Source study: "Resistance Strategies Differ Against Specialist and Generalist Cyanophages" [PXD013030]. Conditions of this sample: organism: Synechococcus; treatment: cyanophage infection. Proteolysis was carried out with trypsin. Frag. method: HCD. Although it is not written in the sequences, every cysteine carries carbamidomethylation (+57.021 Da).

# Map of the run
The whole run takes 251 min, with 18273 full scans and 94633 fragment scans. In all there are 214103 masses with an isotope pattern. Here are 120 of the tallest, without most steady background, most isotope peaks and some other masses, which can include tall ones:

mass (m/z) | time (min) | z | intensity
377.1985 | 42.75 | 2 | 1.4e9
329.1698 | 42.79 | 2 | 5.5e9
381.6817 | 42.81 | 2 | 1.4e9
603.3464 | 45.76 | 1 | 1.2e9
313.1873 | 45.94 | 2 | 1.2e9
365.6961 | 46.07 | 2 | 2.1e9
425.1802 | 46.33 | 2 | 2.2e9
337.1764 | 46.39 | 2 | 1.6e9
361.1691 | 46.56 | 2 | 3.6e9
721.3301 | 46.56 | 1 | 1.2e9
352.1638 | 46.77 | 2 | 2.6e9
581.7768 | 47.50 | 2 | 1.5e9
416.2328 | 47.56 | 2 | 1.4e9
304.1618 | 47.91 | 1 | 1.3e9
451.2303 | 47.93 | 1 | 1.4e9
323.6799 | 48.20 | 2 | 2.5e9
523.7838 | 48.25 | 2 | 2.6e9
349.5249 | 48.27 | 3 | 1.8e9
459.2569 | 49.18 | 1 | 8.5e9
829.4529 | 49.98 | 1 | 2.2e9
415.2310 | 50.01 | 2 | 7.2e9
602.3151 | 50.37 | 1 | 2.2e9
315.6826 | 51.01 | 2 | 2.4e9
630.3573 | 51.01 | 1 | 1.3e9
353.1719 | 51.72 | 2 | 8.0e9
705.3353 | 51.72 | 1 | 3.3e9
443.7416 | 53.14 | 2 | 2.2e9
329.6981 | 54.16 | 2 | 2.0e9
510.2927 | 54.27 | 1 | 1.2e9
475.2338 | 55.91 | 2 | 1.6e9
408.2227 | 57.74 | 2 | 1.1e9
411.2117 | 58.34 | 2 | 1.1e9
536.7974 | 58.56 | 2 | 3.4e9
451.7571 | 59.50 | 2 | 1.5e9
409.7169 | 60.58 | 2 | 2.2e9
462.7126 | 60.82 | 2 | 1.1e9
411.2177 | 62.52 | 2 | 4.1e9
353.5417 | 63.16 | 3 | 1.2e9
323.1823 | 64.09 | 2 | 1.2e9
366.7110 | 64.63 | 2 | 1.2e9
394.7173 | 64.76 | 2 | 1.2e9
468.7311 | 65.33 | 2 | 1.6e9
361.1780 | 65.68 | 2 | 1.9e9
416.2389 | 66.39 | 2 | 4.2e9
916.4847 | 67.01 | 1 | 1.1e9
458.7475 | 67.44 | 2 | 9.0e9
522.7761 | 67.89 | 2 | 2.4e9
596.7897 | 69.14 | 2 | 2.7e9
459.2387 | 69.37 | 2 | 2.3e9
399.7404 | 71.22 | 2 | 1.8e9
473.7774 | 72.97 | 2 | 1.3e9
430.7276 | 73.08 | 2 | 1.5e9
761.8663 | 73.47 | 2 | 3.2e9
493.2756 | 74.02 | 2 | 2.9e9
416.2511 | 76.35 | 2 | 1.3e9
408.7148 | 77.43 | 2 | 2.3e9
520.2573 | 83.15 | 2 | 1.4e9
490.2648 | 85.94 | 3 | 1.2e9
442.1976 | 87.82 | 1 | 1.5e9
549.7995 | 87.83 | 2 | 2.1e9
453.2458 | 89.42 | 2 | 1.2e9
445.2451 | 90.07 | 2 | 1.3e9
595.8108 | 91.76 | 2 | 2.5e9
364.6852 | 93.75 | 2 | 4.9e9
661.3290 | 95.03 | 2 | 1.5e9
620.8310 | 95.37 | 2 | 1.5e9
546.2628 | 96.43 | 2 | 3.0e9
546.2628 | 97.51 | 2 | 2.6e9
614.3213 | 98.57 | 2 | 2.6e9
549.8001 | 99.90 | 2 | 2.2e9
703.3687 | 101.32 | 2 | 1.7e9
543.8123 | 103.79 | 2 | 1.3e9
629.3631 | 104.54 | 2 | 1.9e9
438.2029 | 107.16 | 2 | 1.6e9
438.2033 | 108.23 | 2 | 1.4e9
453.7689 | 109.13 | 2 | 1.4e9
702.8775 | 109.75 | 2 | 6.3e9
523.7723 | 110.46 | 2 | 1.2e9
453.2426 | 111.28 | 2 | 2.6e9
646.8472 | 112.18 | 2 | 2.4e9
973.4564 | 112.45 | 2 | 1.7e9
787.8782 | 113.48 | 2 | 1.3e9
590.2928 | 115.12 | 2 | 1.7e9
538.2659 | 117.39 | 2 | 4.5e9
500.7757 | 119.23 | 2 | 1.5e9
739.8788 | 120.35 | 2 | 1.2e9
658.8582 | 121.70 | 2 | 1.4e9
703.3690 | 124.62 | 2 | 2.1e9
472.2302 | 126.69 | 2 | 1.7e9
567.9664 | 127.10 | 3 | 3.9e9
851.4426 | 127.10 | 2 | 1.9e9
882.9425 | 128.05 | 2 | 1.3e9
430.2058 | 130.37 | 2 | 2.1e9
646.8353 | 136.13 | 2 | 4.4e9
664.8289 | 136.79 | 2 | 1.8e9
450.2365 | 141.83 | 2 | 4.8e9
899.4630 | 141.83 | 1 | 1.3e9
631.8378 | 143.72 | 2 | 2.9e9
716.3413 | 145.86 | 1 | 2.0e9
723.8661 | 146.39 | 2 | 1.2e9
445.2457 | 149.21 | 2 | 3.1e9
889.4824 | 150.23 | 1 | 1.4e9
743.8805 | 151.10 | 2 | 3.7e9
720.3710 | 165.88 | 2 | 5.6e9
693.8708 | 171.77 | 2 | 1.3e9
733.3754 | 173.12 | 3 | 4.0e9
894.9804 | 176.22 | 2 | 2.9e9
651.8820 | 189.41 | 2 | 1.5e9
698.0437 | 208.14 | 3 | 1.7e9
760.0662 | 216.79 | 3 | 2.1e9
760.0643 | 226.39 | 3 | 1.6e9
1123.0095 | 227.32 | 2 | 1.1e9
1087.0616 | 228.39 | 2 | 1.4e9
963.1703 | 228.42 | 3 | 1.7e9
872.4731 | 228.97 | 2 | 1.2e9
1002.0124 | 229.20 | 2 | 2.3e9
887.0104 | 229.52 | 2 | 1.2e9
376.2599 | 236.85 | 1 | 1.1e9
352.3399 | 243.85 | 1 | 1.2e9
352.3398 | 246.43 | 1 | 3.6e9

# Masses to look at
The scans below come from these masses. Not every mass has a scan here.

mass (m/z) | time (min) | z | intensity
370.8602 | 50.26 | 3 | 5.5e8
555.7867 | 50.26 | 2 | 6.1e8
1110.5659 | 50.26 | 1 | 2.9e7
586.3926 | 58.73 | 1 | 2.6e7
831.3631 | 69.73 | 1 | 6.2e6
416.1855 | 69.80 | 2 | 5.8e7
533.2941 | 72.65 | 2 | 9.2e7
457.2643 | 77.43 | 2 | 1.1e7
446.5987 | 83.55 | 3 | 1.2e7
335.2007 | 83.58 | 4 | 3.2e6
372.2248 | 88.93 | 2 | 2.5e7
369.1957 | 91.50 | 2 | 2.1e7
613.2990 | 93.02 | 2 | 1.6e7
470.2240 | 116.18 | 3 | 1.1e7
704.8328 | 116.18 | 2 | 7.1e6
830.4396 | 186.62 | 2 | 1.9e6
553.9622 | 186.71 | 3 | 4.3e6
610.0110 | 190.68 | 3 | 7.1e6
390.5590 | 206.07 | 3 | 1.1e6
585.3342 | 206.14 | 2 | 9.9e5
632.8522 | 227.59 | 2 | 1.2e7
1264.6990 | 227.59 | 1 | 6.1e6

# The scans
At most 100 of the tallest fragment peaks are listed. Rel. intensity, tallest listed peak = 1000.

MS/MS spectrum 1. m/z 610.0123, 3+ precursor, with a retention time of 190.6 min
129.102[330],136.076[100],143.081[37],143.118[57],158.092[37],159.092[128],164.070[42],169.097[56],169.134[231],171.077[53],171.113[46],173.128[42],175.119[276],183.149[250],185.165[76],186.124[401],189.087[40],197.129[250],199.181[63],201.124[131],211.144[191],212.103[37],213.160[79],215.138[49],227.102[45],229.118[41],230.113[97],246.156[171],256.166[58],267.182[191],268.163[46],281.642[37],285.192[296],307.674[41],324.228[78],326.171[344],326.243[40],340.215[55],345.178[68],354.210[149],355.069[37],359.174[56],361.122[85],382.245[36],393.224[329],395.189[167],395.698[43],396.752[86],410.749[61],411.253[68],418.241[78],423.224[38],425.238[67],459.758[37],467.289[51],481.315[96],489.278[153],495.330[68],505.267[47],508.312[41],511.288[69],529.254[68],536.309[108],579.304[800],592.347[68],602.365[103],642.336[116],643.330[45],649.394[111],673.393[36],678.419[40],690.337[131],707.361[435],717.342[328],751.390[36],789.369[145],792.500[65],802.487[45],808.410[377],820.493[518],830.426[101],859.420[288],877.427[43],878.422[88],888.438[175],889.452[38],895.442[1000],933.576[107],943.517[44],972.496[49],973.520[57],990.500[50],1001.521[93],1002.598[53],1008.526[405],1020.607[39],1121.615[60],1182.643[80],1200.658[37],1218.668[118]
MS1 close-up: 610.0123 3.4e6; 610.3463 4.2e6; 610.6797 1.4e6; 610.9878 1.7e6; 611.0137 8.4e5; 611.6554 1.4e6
Ions assigned:
y1 +R	175.119
y2 +A	246.156
y3 +F	393.224
y4 +W	579.304
y5 +Q	707.361
y6 +T	808.410
y7 +S	895.442
y8 +L	1008.526
y9 +L	1121.615
y10 +P	1218.668
b2 +GK	186.124
b3 +V	285.192
b4 +P	382.245
b5 +V	481.315
b7(2+) +EP	354.210
b8 +L	820.493
b8(2+)	410.749
b9 +L	933.576
b9(2+)	467.289
b10 +S	1020.607
y1-17	158.092
y4-17(2+)	281.642
y5-17	690.337
y7-18	877.427
y7-17	878.422
y10-18	1200.658
b2-17	169.097
b3-18	267.182
b3-17	268.163
b6-18	592.347
b8-18	802.487
b10-18	1002.598
a8	792.500
int VP-28	169.134
int ST-18	171.077
int LS-28	173.128
int PL-28	183.149
int ST	189.087
int VP	197.129
int LS	201.124
int PL	211.144
int TQ-18	212.103
int EP	227.102
int VE	229.118
int TQ	230.113
int PLL	324.228
int PVE	326.171
int PVEP	423.224
int VPVE	425.238
int PVEPL	536.309
int PVEPLL	649.394
imm(W)	159.092
Interpretation: GKVPVEPLLSTQWFAR
Estimated probability: 0.99

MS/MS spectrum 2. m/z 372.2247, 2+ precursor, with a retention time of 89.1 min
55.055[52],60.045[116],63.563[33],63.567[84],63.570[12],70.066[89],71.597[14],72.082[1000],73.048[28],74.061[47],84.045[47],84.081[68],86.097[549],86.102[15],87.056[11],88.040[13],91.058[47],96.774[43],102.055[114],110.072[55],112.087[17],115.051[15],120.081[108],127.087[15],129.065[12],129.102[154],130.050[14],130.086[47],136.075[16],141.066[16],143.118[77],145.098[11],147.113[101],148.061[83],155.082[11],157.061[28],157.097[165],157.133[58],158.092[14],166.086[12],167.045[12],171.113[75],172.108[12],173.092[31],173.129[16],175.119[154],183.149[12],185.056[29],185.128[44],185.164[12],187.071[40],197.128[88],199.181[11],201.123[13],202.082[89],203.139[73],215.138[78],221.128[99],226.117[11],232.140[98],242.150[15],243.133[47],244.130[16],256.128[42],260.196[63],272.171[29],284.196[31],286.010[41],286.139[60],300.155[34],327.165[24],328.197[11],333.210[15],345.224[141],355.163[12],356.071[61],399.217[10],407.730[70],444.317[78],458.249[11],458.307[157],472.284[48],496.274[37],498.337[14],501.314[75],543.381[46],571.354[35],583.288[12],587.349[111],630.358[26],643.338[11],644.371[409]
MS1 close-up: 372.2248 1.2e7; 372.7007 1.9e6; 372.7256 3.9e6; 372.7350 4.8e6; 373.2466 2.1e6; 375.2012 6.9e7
Ions assigned:
y1 +R	175.119
y2 +G	232.140
y3 +L	345.224
y4 +I	458.307
y5 +E	587.349
y6 +G	644.371
b2 +VG	157.097
b3 +E	286.139
y1-17	158.092
y3-17	328.197
a2	129.102
int LG-28	143.118
int LG	171.113
int GE	187.071
int EI-28	215.138
int EI	243.133
int ILG	284.196
int GEI	300.155
imm(V)	72.082
imm(E-18)	84.045
imm(L/I)	86.097
imm(E)	102.055
imm(R-17)	112.087
Interpretation: VGEILGR
Estimated probability: 0.99

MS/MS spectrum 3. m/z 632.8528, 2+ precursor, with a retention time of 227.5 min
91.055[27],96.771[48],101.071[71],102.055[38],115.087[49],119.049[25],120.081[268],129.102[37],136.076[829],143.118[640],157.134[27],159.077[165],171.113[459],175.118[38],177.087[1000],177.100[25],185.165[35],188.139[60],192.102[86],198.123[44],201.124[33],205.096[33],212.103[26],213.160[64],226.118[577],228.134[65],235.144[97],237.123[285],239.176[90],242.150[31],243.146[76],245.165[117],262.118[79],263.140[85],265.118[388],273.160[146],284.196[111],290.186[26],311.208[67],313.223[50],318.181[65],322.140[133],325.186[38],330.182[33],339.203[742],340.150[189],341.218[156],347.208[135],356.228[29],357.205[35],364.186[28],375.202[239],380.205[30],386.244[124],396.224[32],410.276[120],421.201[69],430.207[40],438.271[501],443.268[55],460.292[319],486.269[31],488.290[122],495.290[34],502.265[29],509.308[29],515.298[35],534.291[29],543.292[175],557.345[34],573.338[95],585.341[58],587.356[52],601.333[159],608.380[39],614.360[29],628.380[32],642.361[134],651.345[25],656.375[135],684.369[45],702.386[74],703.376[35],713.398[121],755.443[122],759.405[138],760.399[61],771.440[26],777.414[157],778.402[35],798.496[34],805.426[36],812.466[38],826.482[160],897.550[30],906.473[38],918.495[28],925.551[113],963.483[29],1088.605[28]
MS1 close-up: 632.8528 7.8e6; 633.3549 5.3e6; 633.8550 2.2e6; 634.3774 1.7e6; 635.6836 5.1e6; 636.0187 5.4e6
Ions assigned:
y2 +TG	177.087
y3 +Y	340.150
y7	777.414
b2 +GI	171.113
b3 +L	284.196
b4 +G	341.218
b5 +F	488.290
b6 +P	585.341
b7 +Q	713.398
b8 +I	826.482
b9 +V	925.551
b10 +Y	1088.605
y2-18	159.077
y3-18	322.140
y5-18	534.291
y7-18	759.405
y8-18	906.473
a2	143.118
a4	313.223
a5	460.292
a6	557.345
a9	897.550
int IV-28	185.165
int PQ-28	198.123
int GF	205.096
int IV	213.160
int PQ	226.118
int VY-28	235.144
int YT-28	237.123
int QI	242.150
int VY	263.140
int YT	265.118
int LGF	318.181
int PQI	339.203
int VYT	364.186
int GFPQ	430.207
int PQIV	438.271
int FPQI	486.269
int PQIVY	601.333
int PQIVYT	702.386
imm(Q)	101.071
imm(F)	120.081
imm(Y)	136.076
Interpretation: GILGFPQIVYTG
Estimated probability: 0.99

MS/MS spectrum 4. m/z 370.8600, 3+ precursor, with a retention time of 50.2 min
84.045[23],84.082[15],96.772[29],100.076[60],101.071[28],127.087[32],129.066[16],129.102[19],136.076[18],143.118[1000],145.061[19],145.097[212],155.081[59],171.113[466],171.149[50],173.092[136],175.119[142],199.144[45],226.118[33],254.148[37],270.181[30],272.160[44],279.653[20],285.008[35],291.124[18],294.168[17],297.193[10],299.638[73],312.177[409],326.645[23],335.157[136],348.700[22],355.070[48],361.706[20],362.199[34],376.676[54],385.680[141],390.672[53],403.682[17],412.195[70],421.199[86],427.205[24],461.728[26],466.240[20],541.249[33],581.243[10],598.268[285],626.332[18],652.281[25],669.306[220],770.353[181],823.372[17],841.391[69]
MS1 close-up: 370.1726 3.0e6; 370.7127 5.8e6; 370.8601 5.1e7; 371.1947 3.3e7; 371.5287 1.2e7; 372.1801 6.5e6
Ions assigned:
y1 +R	175.119
y2 +H	312.177
y3 +D	427.205
y4 +N	541.249
y5 +G	598.268
y5(2+)	299.638
y6 +A	669.306
y6(2+)	335.157
y7 +T	770.353
y7(2+)	385.680
y8 +A	841.391
y8(2+)	421.199
b2 +AV	171.113
b3 +V	270.181
y2-18	294.168
y5-17	581.243
y5-17(2+)	291.124
y6-17	652.281
y6-17(2+)	326.645
y7-18(2+)	376.676
y8-18	823.372
y8-18(2+)	412.195
y9-18(2+)	461.728
a2	143.118
int AG-28	101.071
int AG	129.066
int AT-28	145.097
int AT-18	155.081
int VV-28	171.149
int AT	173.092
int VV	199.144
int VAT-18	254.148
int VAT	272.160
Interpretation: AVVATAGNDHR
Estimated probability: 0.99

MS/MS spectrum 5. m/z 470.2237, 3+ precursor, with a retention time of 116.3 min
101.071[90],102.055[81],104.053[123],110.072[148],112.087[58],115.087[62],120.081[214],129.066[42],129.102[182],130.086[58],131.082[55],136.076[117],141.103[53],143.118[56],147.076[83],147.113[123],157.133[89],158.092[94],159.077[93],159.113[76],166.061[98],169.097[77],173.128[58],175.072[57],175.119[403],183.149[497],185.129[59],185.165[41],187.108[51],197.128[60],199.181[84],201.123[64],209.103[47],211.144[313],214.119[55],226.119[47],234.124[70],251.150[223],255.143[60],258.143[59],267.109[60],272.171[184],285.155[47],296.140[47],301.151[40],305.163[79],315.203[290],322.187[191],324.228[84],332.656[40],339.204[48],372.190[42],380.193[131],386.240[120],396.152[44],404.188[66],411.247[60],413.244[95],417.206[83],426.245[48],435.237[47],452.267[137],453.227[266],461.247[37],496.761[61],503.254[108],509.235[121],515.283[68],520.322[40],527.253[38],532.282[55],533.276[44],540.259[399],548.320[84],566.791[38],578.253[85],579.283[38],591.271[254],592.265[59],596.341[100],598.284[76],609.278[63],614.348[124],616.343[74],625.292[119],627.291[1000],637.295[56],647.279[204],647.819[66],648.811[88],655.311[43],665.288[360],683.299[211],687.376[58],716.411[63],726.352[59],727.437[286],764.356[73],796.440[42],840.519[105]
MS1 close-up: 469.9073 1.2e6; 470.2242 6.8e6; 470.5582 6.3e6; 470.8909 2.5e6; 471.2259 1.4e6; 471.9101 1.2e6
Ions assigned:
y1 +R	175.119
y2 +F	322.187
y3 +M	453.227
y4 +S	540.259
y5 +S	627.291
b2 +IH	251.150
b3 +E	380.193
b4 +E	509.235
b6 +SS	683.299
y1-17	158.092
y2-17	305.163
y5-18	609.278
b5-18	578.253
b6-18	665.288
b7-18	764.356
int HEE	396.152
imm(E)	102.055
imm(M)	104.053
imm(H)	110.072
imm(R-17)	112.087
imm(F)	120.081
Interpretation: IHEESSVSSMFR
Estimated probability: 0.99

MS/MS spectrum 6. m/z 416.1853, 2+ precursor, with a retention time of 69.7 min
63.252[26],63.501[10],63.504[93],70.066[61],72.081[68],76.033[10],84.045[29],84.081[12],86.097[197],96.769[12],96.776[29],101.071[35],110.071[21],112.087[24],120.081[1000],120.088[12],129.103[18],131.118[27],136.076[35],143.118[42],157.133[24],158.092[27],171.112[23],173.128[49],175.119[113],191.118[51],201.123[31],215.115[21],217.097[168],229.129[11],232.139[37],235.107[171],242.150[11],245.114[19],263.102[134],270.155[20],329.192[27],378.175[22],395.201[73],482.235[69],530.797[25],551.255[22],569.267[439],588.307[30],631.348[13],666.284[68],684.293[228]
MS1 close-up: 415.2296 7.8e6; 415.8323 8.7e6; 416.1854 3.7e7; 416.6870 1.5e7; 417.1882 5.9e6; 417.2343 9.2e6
Ions assigned:
y1 +R	175.119
y2 +G	232.139
y3 +Y	395.201
y4 +S	482.235
y5 +S	569.267
y6 +D	684.293
b2 +FD	263.102
y1-17	158.092
y2-17	215.115
y3-17	378.175
y5-18	551.255
y6-18	666.284
a2	235.107
imm(R-17)	112.087
imm(F)	120.081
imm(Y)	136.076
Interpretation: FDSSYGR
Estimated probability: 0.99

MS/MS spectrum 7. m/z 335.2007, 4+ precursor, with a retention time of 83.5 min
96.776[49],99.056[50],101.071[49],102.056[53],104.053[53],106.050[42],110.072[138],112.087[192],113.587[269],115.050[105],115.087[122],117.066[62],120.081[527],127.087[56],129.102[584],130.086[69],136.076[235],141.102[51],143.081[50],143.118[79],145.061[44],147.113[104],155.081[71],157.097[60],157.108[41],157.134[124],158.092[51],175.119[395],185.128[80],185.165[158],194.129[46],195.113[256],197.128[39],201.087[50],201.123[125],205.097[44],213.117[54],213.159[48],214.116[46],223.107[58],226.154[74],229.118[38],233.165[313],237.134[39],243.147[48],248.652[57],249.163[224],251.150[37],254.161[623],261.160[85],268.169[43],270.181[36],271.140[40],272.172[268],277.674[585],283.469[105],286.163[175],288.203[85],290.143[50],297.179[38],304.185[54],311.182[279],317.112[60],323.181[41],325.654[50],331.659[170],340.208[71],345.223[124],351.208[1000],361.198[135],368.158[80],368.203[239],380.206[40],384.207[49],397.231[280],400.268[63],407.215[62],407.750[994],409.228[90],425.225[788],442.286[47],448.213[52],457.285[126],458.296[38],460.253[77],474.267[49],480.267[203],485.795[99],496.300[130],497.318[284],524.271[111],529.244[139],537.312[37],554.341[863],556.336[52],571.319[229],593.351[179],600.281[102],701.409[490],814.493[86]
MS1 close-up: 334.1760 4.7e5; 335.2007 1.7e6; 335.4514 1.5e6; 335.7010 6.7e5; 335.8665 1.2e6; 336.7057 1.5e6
Ions assigned:
y1 +R	175.119
y2 +P	272.172
y3 +K	400.268
y4 +P	497.318
y4(2+)	249.163
y5 +G	554.341
y5(2+)	277.674
y6 +F	701.409
y6(2+)	351.208
y7 +I	814.493
y7(2+)	407.750
y8(2+) +V	457.285
y9(2+) +G	485.795
b2 +RP	254.161
b3 +G	311.182
b4 +G	368.203
b5 +G	425.225
b5(2+)	213.117
y1-18	157.108
y1-17	158.092
y5-17	537.312
b2-17	237.134
b5-18	407.215
a4	340.208
a5	397.231
int GG	115.050
int PG-28	127.087
int GV-28	129.102
int PG	155.081
int GV	157.097
int VI-28	185.165
int FG	205.097
int VI	213.159
int GGV	214.116
int PK	226.154
int IF-28	233.165
int IF	261.160
int GVI	270.181
int GGGV	271.140
imm(R-17)	112.087
imm(F)	120.081
Interpretation: RPGGGVIFGPKPR
Estimated probability: 0.99

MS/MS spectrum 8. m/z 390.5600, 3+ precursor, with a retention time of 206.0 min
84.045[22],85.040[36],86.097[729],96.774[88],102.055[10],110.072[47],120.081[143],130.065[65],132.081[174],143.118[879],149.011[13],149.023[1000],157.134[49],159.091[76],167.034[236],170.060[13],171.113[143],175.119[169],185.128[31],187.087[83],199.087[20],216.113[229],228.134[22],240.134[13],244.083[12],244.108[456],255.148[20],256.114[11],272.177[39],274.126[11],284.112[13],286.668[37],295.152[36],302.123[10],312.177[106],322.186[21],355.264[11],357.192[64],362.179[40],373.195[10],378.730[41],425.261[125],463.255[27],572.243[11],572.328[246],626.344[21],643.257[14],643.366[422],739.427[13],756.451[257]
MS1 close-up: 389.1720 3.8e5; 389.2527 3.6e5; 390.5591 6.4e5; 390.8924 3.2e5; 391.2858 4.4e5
Ions assigned:
y1 +R	175.119
y2 +H	312.177
y3 +L	425.261
y4 +F	572.328
y4(2+)	286.668
y5 +A	643.366
y5(2+)	322.186
y6 +L	756.451
y6(2+)	378.730
b2 +GL	171.113
b3 +G	228.134
y2-17	295.152
y5-17	626.344
y6-17	739.427
y7-17(2+)	463.255
a2	143.118
int LA-28	157.134
int LA	185.128
int GW-28	216.113
int GW	244.108
int LGW	357.192
imm(L/I)	86.097
imm(H)	110.072
imm(F)	120.081
imm(W)	159.091
Interpretation: GLGWLAFLHR
Estimated probability: 0.99

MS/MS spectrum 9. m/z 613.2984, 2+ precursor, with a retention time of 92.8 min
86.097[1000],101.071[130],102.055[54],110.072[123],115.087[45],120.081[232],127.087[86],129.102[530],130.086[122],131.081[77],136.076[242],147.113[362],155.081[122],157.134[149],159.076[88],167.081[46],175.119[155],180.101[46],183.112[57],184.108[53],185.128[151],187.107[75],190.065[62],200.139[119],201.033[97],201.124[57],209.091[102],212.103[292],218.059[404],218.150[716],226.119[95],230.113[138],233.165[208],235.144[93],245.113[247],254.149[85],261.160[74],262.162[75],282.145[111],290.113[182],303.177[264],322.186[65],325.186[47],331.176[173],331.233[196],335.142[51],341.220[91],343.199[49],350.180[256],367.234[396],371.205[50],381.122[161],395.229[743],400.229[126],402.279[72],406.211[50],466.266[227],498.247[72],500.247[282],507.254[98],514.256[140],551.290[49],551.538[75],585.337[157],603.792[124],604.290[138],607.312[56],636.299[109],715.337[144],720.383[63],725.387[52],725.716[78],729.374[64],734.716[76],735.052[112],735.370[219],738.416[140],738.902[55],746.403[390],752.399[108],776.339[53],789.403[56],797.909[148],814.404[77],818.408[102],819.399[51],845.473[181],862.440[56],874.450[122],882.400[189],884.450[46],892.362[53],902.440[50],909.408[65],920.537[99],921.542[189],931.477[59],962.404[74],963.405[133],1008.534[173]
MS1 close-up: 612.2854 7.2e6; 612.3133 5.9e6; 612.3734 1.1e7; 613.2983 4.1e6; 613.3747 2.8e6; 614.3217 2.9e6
Ions assigned:
y1 +K	147.113
y2 +A	218.150
y3 +L	331.233
y7	746.403
y8 +V	845.473
y9 +Y	1008.534
b2 +GC	218.059
b3 +Y	381.122
y1-18	129.102
y1-17	130.086
y2-18	200.139
y2-17	201.124
y7-17	729.374
a2	190.065
p-18(2+)	604.290
imm(L/I)	86.097
imm(Q)	101.071
imm(E)	102.055
imm(Y)	136.076
Interpretation: GCYVGQETLAK
Estimated probability: 0.99

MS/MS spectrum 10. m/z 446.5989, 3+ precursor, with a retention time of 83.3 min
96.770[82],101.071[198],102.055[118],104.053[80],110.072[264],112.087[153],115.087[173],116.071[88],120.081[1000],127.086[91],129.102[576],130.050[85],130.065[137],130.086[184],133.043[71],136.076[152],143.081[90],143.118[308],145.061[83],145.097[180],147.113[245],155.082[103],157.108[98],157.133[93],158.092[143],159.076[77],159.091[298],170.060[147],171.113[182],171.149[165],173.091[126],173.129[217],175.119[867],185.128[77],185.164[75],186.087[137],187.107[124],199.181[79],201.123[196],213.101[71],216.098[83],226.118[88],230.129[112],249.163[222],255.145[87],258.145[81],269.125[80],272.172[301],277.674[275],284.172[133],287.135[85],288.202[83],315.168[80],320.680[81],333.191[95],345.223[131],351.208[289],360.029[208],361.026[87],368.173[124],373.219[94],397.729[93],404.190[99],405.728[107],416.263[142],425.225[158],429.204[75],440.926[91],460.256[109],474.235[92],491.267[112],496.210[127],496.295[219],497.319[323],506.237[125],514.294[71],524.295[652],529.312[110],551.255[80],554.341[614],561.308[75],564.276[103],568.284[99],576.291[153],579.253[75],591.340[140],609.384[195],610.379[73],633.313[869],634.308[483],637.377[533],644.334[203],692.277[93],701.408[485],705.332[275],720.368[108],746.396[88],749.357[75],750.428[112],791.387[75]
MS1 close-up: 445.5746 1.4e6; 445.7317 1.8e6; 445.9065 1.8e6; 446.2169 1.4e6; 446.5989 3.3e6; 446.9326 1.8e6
The same neutral mass as scan 7, at another charge and at about the same time. Recurring here: scan 7's y1, y2, y4, y4(2+), y5, y5(2+), y6 and y6(2+).
Ions assigned:
y1 +R	175.119
y2 +P	272.172
y4 +PK	497.319
y4(2+)	249.163
y5 +G	554.341
y5(2+)	277.674
y6 +F	701.408
y6(2+)	351.208
y12(2+)	591.340
b5	425.225
b6 +V	524.295
b7 +I	637.377
y1-18	157.108
y1-17	158.092
y2-17	255.145
a6	496.295
a7	609.384
p-17(3+)	440.926
int PGGG	269.125
imm(R-17)	112.087
imm(F)	120.081
Interpretation: RPGGGVIFGPKPR
Estimated probability: 0.99

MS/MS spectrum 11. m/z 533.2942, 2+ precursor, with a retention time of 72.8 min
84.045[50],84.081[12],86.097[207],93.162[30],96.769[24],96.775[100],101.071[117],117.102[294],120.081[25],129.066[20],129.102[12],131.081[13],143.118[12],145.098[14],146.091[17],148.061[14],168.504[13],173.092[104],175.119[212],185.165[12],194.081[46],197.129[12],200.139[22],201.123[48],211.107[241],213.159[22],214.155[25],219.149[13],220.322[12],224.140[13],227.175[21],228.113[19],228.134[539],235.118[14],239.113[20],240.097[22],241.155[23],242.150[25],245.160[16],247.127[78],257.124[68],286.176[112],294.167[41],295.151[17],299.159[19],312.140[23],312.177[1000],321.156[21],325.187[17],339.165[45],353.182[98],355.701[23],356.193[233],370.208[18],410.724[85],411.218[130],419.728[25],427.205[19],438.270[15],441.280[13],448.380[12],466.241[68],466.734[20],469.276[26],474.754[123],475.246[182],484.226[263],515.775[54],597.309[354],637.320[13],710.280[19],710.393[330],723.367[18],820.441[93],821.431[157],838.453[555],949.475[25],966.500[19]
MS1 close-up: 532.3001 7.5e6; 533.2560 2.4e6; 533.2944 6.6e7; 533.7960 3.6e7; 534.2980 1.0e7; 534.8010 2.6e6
Ions assigned:
y1 +R	175.119
y2 +H	312.177
y3 +D	427.205
y4 +G	484.226
y5 +L	597.309
y5(2+)	299.159
y6 +L	710.393
y6(2+)	355.701
y7 +Q	838.453
y7(2+)	419.728
b2 +VQ	228.134
b3 +Q	356.193
b4 +L	469.276
y2-18	294.167
y2-17	295.151
y7-18	820.441
y7-17	821.431
y7-18(2+)	410.724
y7-17(2+)	411.218
y8-18(2+)	474.754
y8-17(2+)	475.246
b2-17	211.107
b3-17	339.165
a2	200.139
a4	441.280
int QL-28	214.155
int LL	227.175
int QL	242.150
int QQ	257.124
int QQL	370.208
imm(Q-17)	84.045
imm(L/I)	86.097
imm(Q)	101.071
Interpretation: VQQLLGDHR
Estimated probability: 0.99

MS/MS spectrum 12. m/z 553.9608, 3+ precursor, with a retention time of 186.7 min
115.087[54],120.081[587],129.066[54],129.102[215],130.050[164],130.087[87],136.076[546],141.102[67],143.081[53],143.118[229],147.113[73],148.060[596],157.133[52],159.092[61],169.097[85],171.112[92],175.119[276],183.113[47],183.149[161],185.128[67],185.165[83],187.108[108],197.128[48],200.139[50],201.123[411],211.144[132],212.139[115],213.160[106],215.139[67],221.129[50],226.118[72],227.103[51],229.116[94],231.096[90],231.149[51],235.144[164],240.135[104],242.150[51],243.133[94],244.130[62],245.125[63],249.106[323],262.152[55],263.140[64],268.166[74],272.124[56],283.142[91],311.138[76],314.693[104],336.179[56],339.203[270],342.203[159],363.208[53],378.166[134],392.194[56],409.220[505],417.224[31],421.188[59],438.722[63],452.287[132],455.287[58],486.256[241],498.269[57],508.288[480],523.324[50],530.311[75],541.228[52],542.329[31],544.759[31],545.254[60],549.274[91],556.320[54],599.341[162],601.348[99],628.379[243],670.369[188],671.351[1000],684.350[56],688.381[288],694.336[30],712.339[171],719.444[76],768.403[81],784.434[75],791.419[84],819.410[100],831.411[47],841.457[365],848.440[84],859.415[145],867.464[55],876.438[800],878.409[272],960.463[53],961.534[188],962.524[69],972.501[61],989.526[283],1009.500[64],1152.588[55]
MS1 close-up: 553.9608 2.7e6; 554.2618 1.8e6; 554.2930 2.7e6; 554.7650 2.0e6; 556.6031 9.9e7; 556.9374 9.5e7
Ions assigned:
y1 +R	175.119
y2 +S	262.152
y3 +F	409.220
y4 +V	508.288
y5 +Y	671.351
y5(2+)	336.179
y6 +I	784.434
y7 +G	841.457
y8 +M	972.501
b3 +RPY	417.224
b4 +L	530.311
b5 +A	601.348
b6 +S	688.381
b7 +M	819.410
b8 +G	876.438
b8(2+)	438.722
b9 +I	989.526
b10 +Y	1152.588
y2-17	245.125
y3-17	392.194
b6-18	670.369
b8-17	859.415
b9-18(2+)	486.256
a7	791.419
a8	848.440
a9	961.534
int GI-28	143.118
int LA-28	157.133
int GI	171.112
int LA	185.128
int YV-28	235.144
int YV	263.140
imm(F)	120.081
imm(Y)	136.076
Interpretation: RPYLASMGIYVFSR
Estimated probability: 0.99

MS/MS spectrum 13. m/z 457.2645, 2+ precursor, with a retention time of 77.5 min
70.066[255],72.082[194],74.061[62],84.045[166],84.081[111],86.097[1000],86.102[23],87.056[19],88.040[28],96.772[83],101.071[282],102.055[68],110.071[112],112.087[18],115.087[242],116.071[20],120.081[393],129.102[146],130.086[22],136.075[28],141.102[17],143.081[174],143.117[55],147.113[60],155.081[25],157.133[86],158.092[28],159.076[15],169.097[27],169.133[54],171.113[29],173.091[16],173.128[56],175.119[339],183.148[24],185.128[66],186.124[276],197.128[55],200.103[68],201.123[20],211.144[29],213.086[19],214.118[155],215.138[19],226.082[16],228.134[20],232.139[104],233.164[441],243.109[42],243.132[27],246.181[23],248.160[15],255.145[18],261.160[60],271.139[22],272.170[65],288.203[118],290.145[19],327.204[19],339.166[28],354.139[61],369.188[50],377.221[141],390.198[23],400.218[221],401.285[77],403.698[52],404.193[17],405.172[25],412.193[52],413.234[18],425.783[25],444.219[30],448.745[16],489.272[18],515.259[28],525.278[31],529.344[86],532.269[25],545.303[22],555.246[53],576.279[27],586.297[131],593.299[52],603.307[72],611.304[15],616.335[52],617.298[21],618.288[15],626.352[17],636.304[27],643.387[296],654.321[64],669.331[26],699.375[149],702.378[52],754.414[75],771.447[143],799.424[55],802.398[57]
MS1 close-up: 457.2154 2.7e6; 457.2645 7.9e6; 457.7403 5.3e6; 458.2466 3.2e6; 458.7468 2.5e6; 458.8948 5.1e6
Ions assigned:
y1 +R	175.119
y2 +L	288.203
y3 +L	401.285
y4 +Q	529.344
y5 +N	643.387
y6 +Q	771.447
b2 +AA	143.081
b3 +Q	271.139
y1-17	158.092
y6-17	754.414
y7-17(2+)	413.234
a2	115.087
imm(Q-17)	84.045
imm(L/I)	86.097
imm(N)	87.056
imm(Q)	101.071
imm(R-17)	112.087
Interpretation: AAQNQLLR
Estimated probability: 0.90

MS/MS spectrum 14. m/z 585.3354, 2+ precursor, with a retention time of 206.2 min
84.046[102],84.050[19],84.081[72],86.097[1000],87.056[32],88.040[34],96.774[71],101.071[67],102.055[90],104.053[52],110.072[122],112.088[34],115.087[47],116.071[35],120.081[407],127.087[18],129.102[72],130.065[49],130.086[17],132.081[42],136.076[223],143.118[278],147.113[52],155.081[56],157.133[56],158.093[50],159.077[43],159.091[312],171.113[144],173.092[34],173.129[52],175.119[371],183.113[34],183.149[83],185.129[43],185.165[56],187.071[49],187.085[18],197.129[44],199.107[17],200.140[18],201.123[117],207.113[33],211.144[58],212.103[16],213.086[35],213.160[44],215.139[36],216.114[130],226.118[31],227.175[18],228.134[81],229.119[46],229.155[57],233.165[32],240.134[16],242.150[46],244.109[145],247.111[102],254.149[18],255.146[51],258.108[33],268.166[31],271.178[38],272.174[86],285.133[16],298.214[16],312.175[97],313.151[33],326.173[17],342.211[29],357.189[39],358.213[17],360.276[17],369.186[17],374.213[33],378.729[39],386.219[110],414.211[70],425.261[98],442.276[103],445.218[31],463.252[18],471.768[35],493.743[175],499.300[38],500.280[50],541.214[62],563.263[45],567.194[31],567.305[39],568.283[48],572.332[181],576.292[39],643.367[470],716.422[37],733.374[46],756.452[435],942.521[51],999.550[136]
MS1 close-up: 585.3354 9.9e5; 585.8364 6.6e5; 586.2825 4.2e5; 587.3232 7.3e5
Same neutral mass as scan 8, in a different charge state and at about the same time. Recurring here: that scan's b3, y1, y2, y3, y4, y5, y6 and y6(2+).
Ions assigned:
y1 +R	175.119
y2 +H	312.175
y3 +L	425.261
y4 +F	572.332
y5 +A	643.367
y6 +L	756.452
y6(2+)	378.729
y7 +W	942.521
y7(2+)	471.768
y8 +G	999.550
y8(2+)	500.280
b2 +GL	171.113
b3 +G	228.134
b4 +W	414.211
y1-17	158.093
y7-17(2+)	463.252
a2	143.118
a3	200.140
a4	386.219
int LA-28	157.133
int LA	185.129
int GW-28	216.114
int GW	244.109
int LGW	357.189
imm(L/I)	86.097
imm(H)	110.072
imm(R-17)	112.088
imm(F)	120.081
imm(W)	159.091
Interpretation: GLGWLAFLHR
Estimated probability: 0.99

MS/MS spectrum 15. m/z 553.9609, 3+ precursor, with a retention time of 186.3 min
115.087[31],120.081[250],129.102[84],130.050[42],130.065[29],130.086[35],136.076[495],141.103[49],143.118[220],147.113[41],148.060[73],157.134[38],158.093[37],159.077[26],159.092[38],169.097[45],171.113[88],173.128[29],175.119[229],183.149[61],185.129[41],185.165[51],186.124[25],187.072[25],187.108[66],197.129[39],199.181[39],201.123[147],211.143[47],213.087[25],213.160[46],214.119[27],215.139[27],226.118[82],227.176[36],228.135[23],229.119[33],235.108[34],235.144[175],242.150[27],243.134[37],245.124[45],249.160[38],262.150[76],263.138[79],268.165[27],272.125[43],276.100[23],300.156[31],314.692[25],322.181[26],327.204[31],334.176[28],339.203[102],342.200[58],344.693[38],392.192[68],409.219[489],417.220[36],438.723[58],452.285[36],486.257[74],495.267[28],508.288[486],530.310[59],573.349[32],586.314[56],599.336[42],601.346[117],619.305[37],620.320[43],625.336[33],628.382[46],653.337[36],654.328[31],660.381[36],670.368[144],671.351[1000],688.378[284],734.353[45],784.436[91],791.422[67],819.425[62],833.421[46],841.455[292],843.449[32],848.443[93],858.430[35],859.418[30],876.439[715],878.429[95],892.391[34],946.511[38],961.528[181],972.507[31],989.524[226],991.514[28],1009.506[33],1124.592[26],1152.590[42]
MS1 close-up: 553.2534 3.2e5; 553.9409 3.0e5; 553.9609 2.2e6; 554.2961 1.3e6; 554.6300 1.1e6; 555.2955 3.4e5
Same precursor as scan 12 and at about the same time. Shared peaks include that scan's y1, y2, y3, y4, y5, y6, y7 and y8.
Ions assigned:
y1 +R	175.119
y2 +S	262.150
y3 +F	409.219
y4 +V	508.288
y5 +Y	671.351
y6 +I	784.436
y7 +G	841.455
y8 +M	972.507
b3 +RPY	417.220
b4 +L	530.310
b5 +A	601.346
b6 +S	688.378
b6(2+)	344.693
b7 +M	819.425
b8 +G	876.439
b8(2+)	438.723
b9 +I	989.524
b9(2+)	495.267
b10 +Y	1152.590
y1-17	158.093
y2-17	245.124
y3-17	392.192
y5-18	653.337
y5-17	654.328
b6-18	670.368
b8-18	858.430
b8-17	859.418
b9-18(2+)	486.257
a5	573.349
a6	660.381
a7	791.422
a8	848.443
a9	961.528
a10	1124.592
int GI-28	143.118
int LA-28	157.134
int AS	159.077
int GI	171.113
int LA	185.129
int FS	235.108
int YV-28	235.144
int YV	263.138
int SMG	276.100
int GIY	334.176
imm(F)	120.081
imm(Y)	136.076
Interpretation: RPYLASMGIYVFSR
Estimated probability: 0.99

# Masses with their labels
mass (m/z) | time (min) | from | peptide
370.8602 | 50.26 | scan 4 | AVVATAGNDHR
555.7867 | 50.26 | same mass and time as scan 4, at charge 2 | AVVATAGNDHR
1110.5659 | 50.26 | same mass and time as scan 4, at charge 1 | AVVATAGNDHR
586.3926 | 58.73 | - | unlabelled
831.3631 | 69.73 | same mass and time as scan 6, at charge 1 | FDSSYGR
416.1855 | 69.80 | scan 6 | FDSSYGR
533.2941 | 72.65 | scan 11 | VQQLLGDHR
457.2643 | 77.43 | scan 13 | AAQNQLLR
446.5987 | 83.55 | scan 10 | RPGGGVIFGPKPR
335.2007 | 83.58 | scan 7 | RPGGGVIFGPKPR
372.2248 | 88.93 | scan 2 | VGEILGR
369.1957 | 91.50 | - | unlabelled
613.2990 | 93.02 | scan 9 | GCYVGQETLAK
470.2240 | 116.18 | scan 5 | IHEESSVSSMFR
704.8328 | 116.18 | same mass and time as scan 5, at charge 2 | IHEESSVSSMFR
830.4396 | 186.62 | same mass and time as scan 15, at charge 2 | RPYLASMGIYVFSR
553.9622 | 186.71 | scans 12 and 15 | RPYLASMGIYVFSR
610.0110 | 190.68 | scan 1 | GKVPVEPLLSTQWFAR
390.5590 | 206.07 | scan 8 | GLGWLAFLHR
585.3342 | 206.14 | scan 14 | GLGWLAFLHR
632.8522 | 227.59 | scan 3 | GILGFPQIVYTG
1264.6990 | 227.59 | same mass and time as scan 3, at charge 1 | GILGFPQIVYTG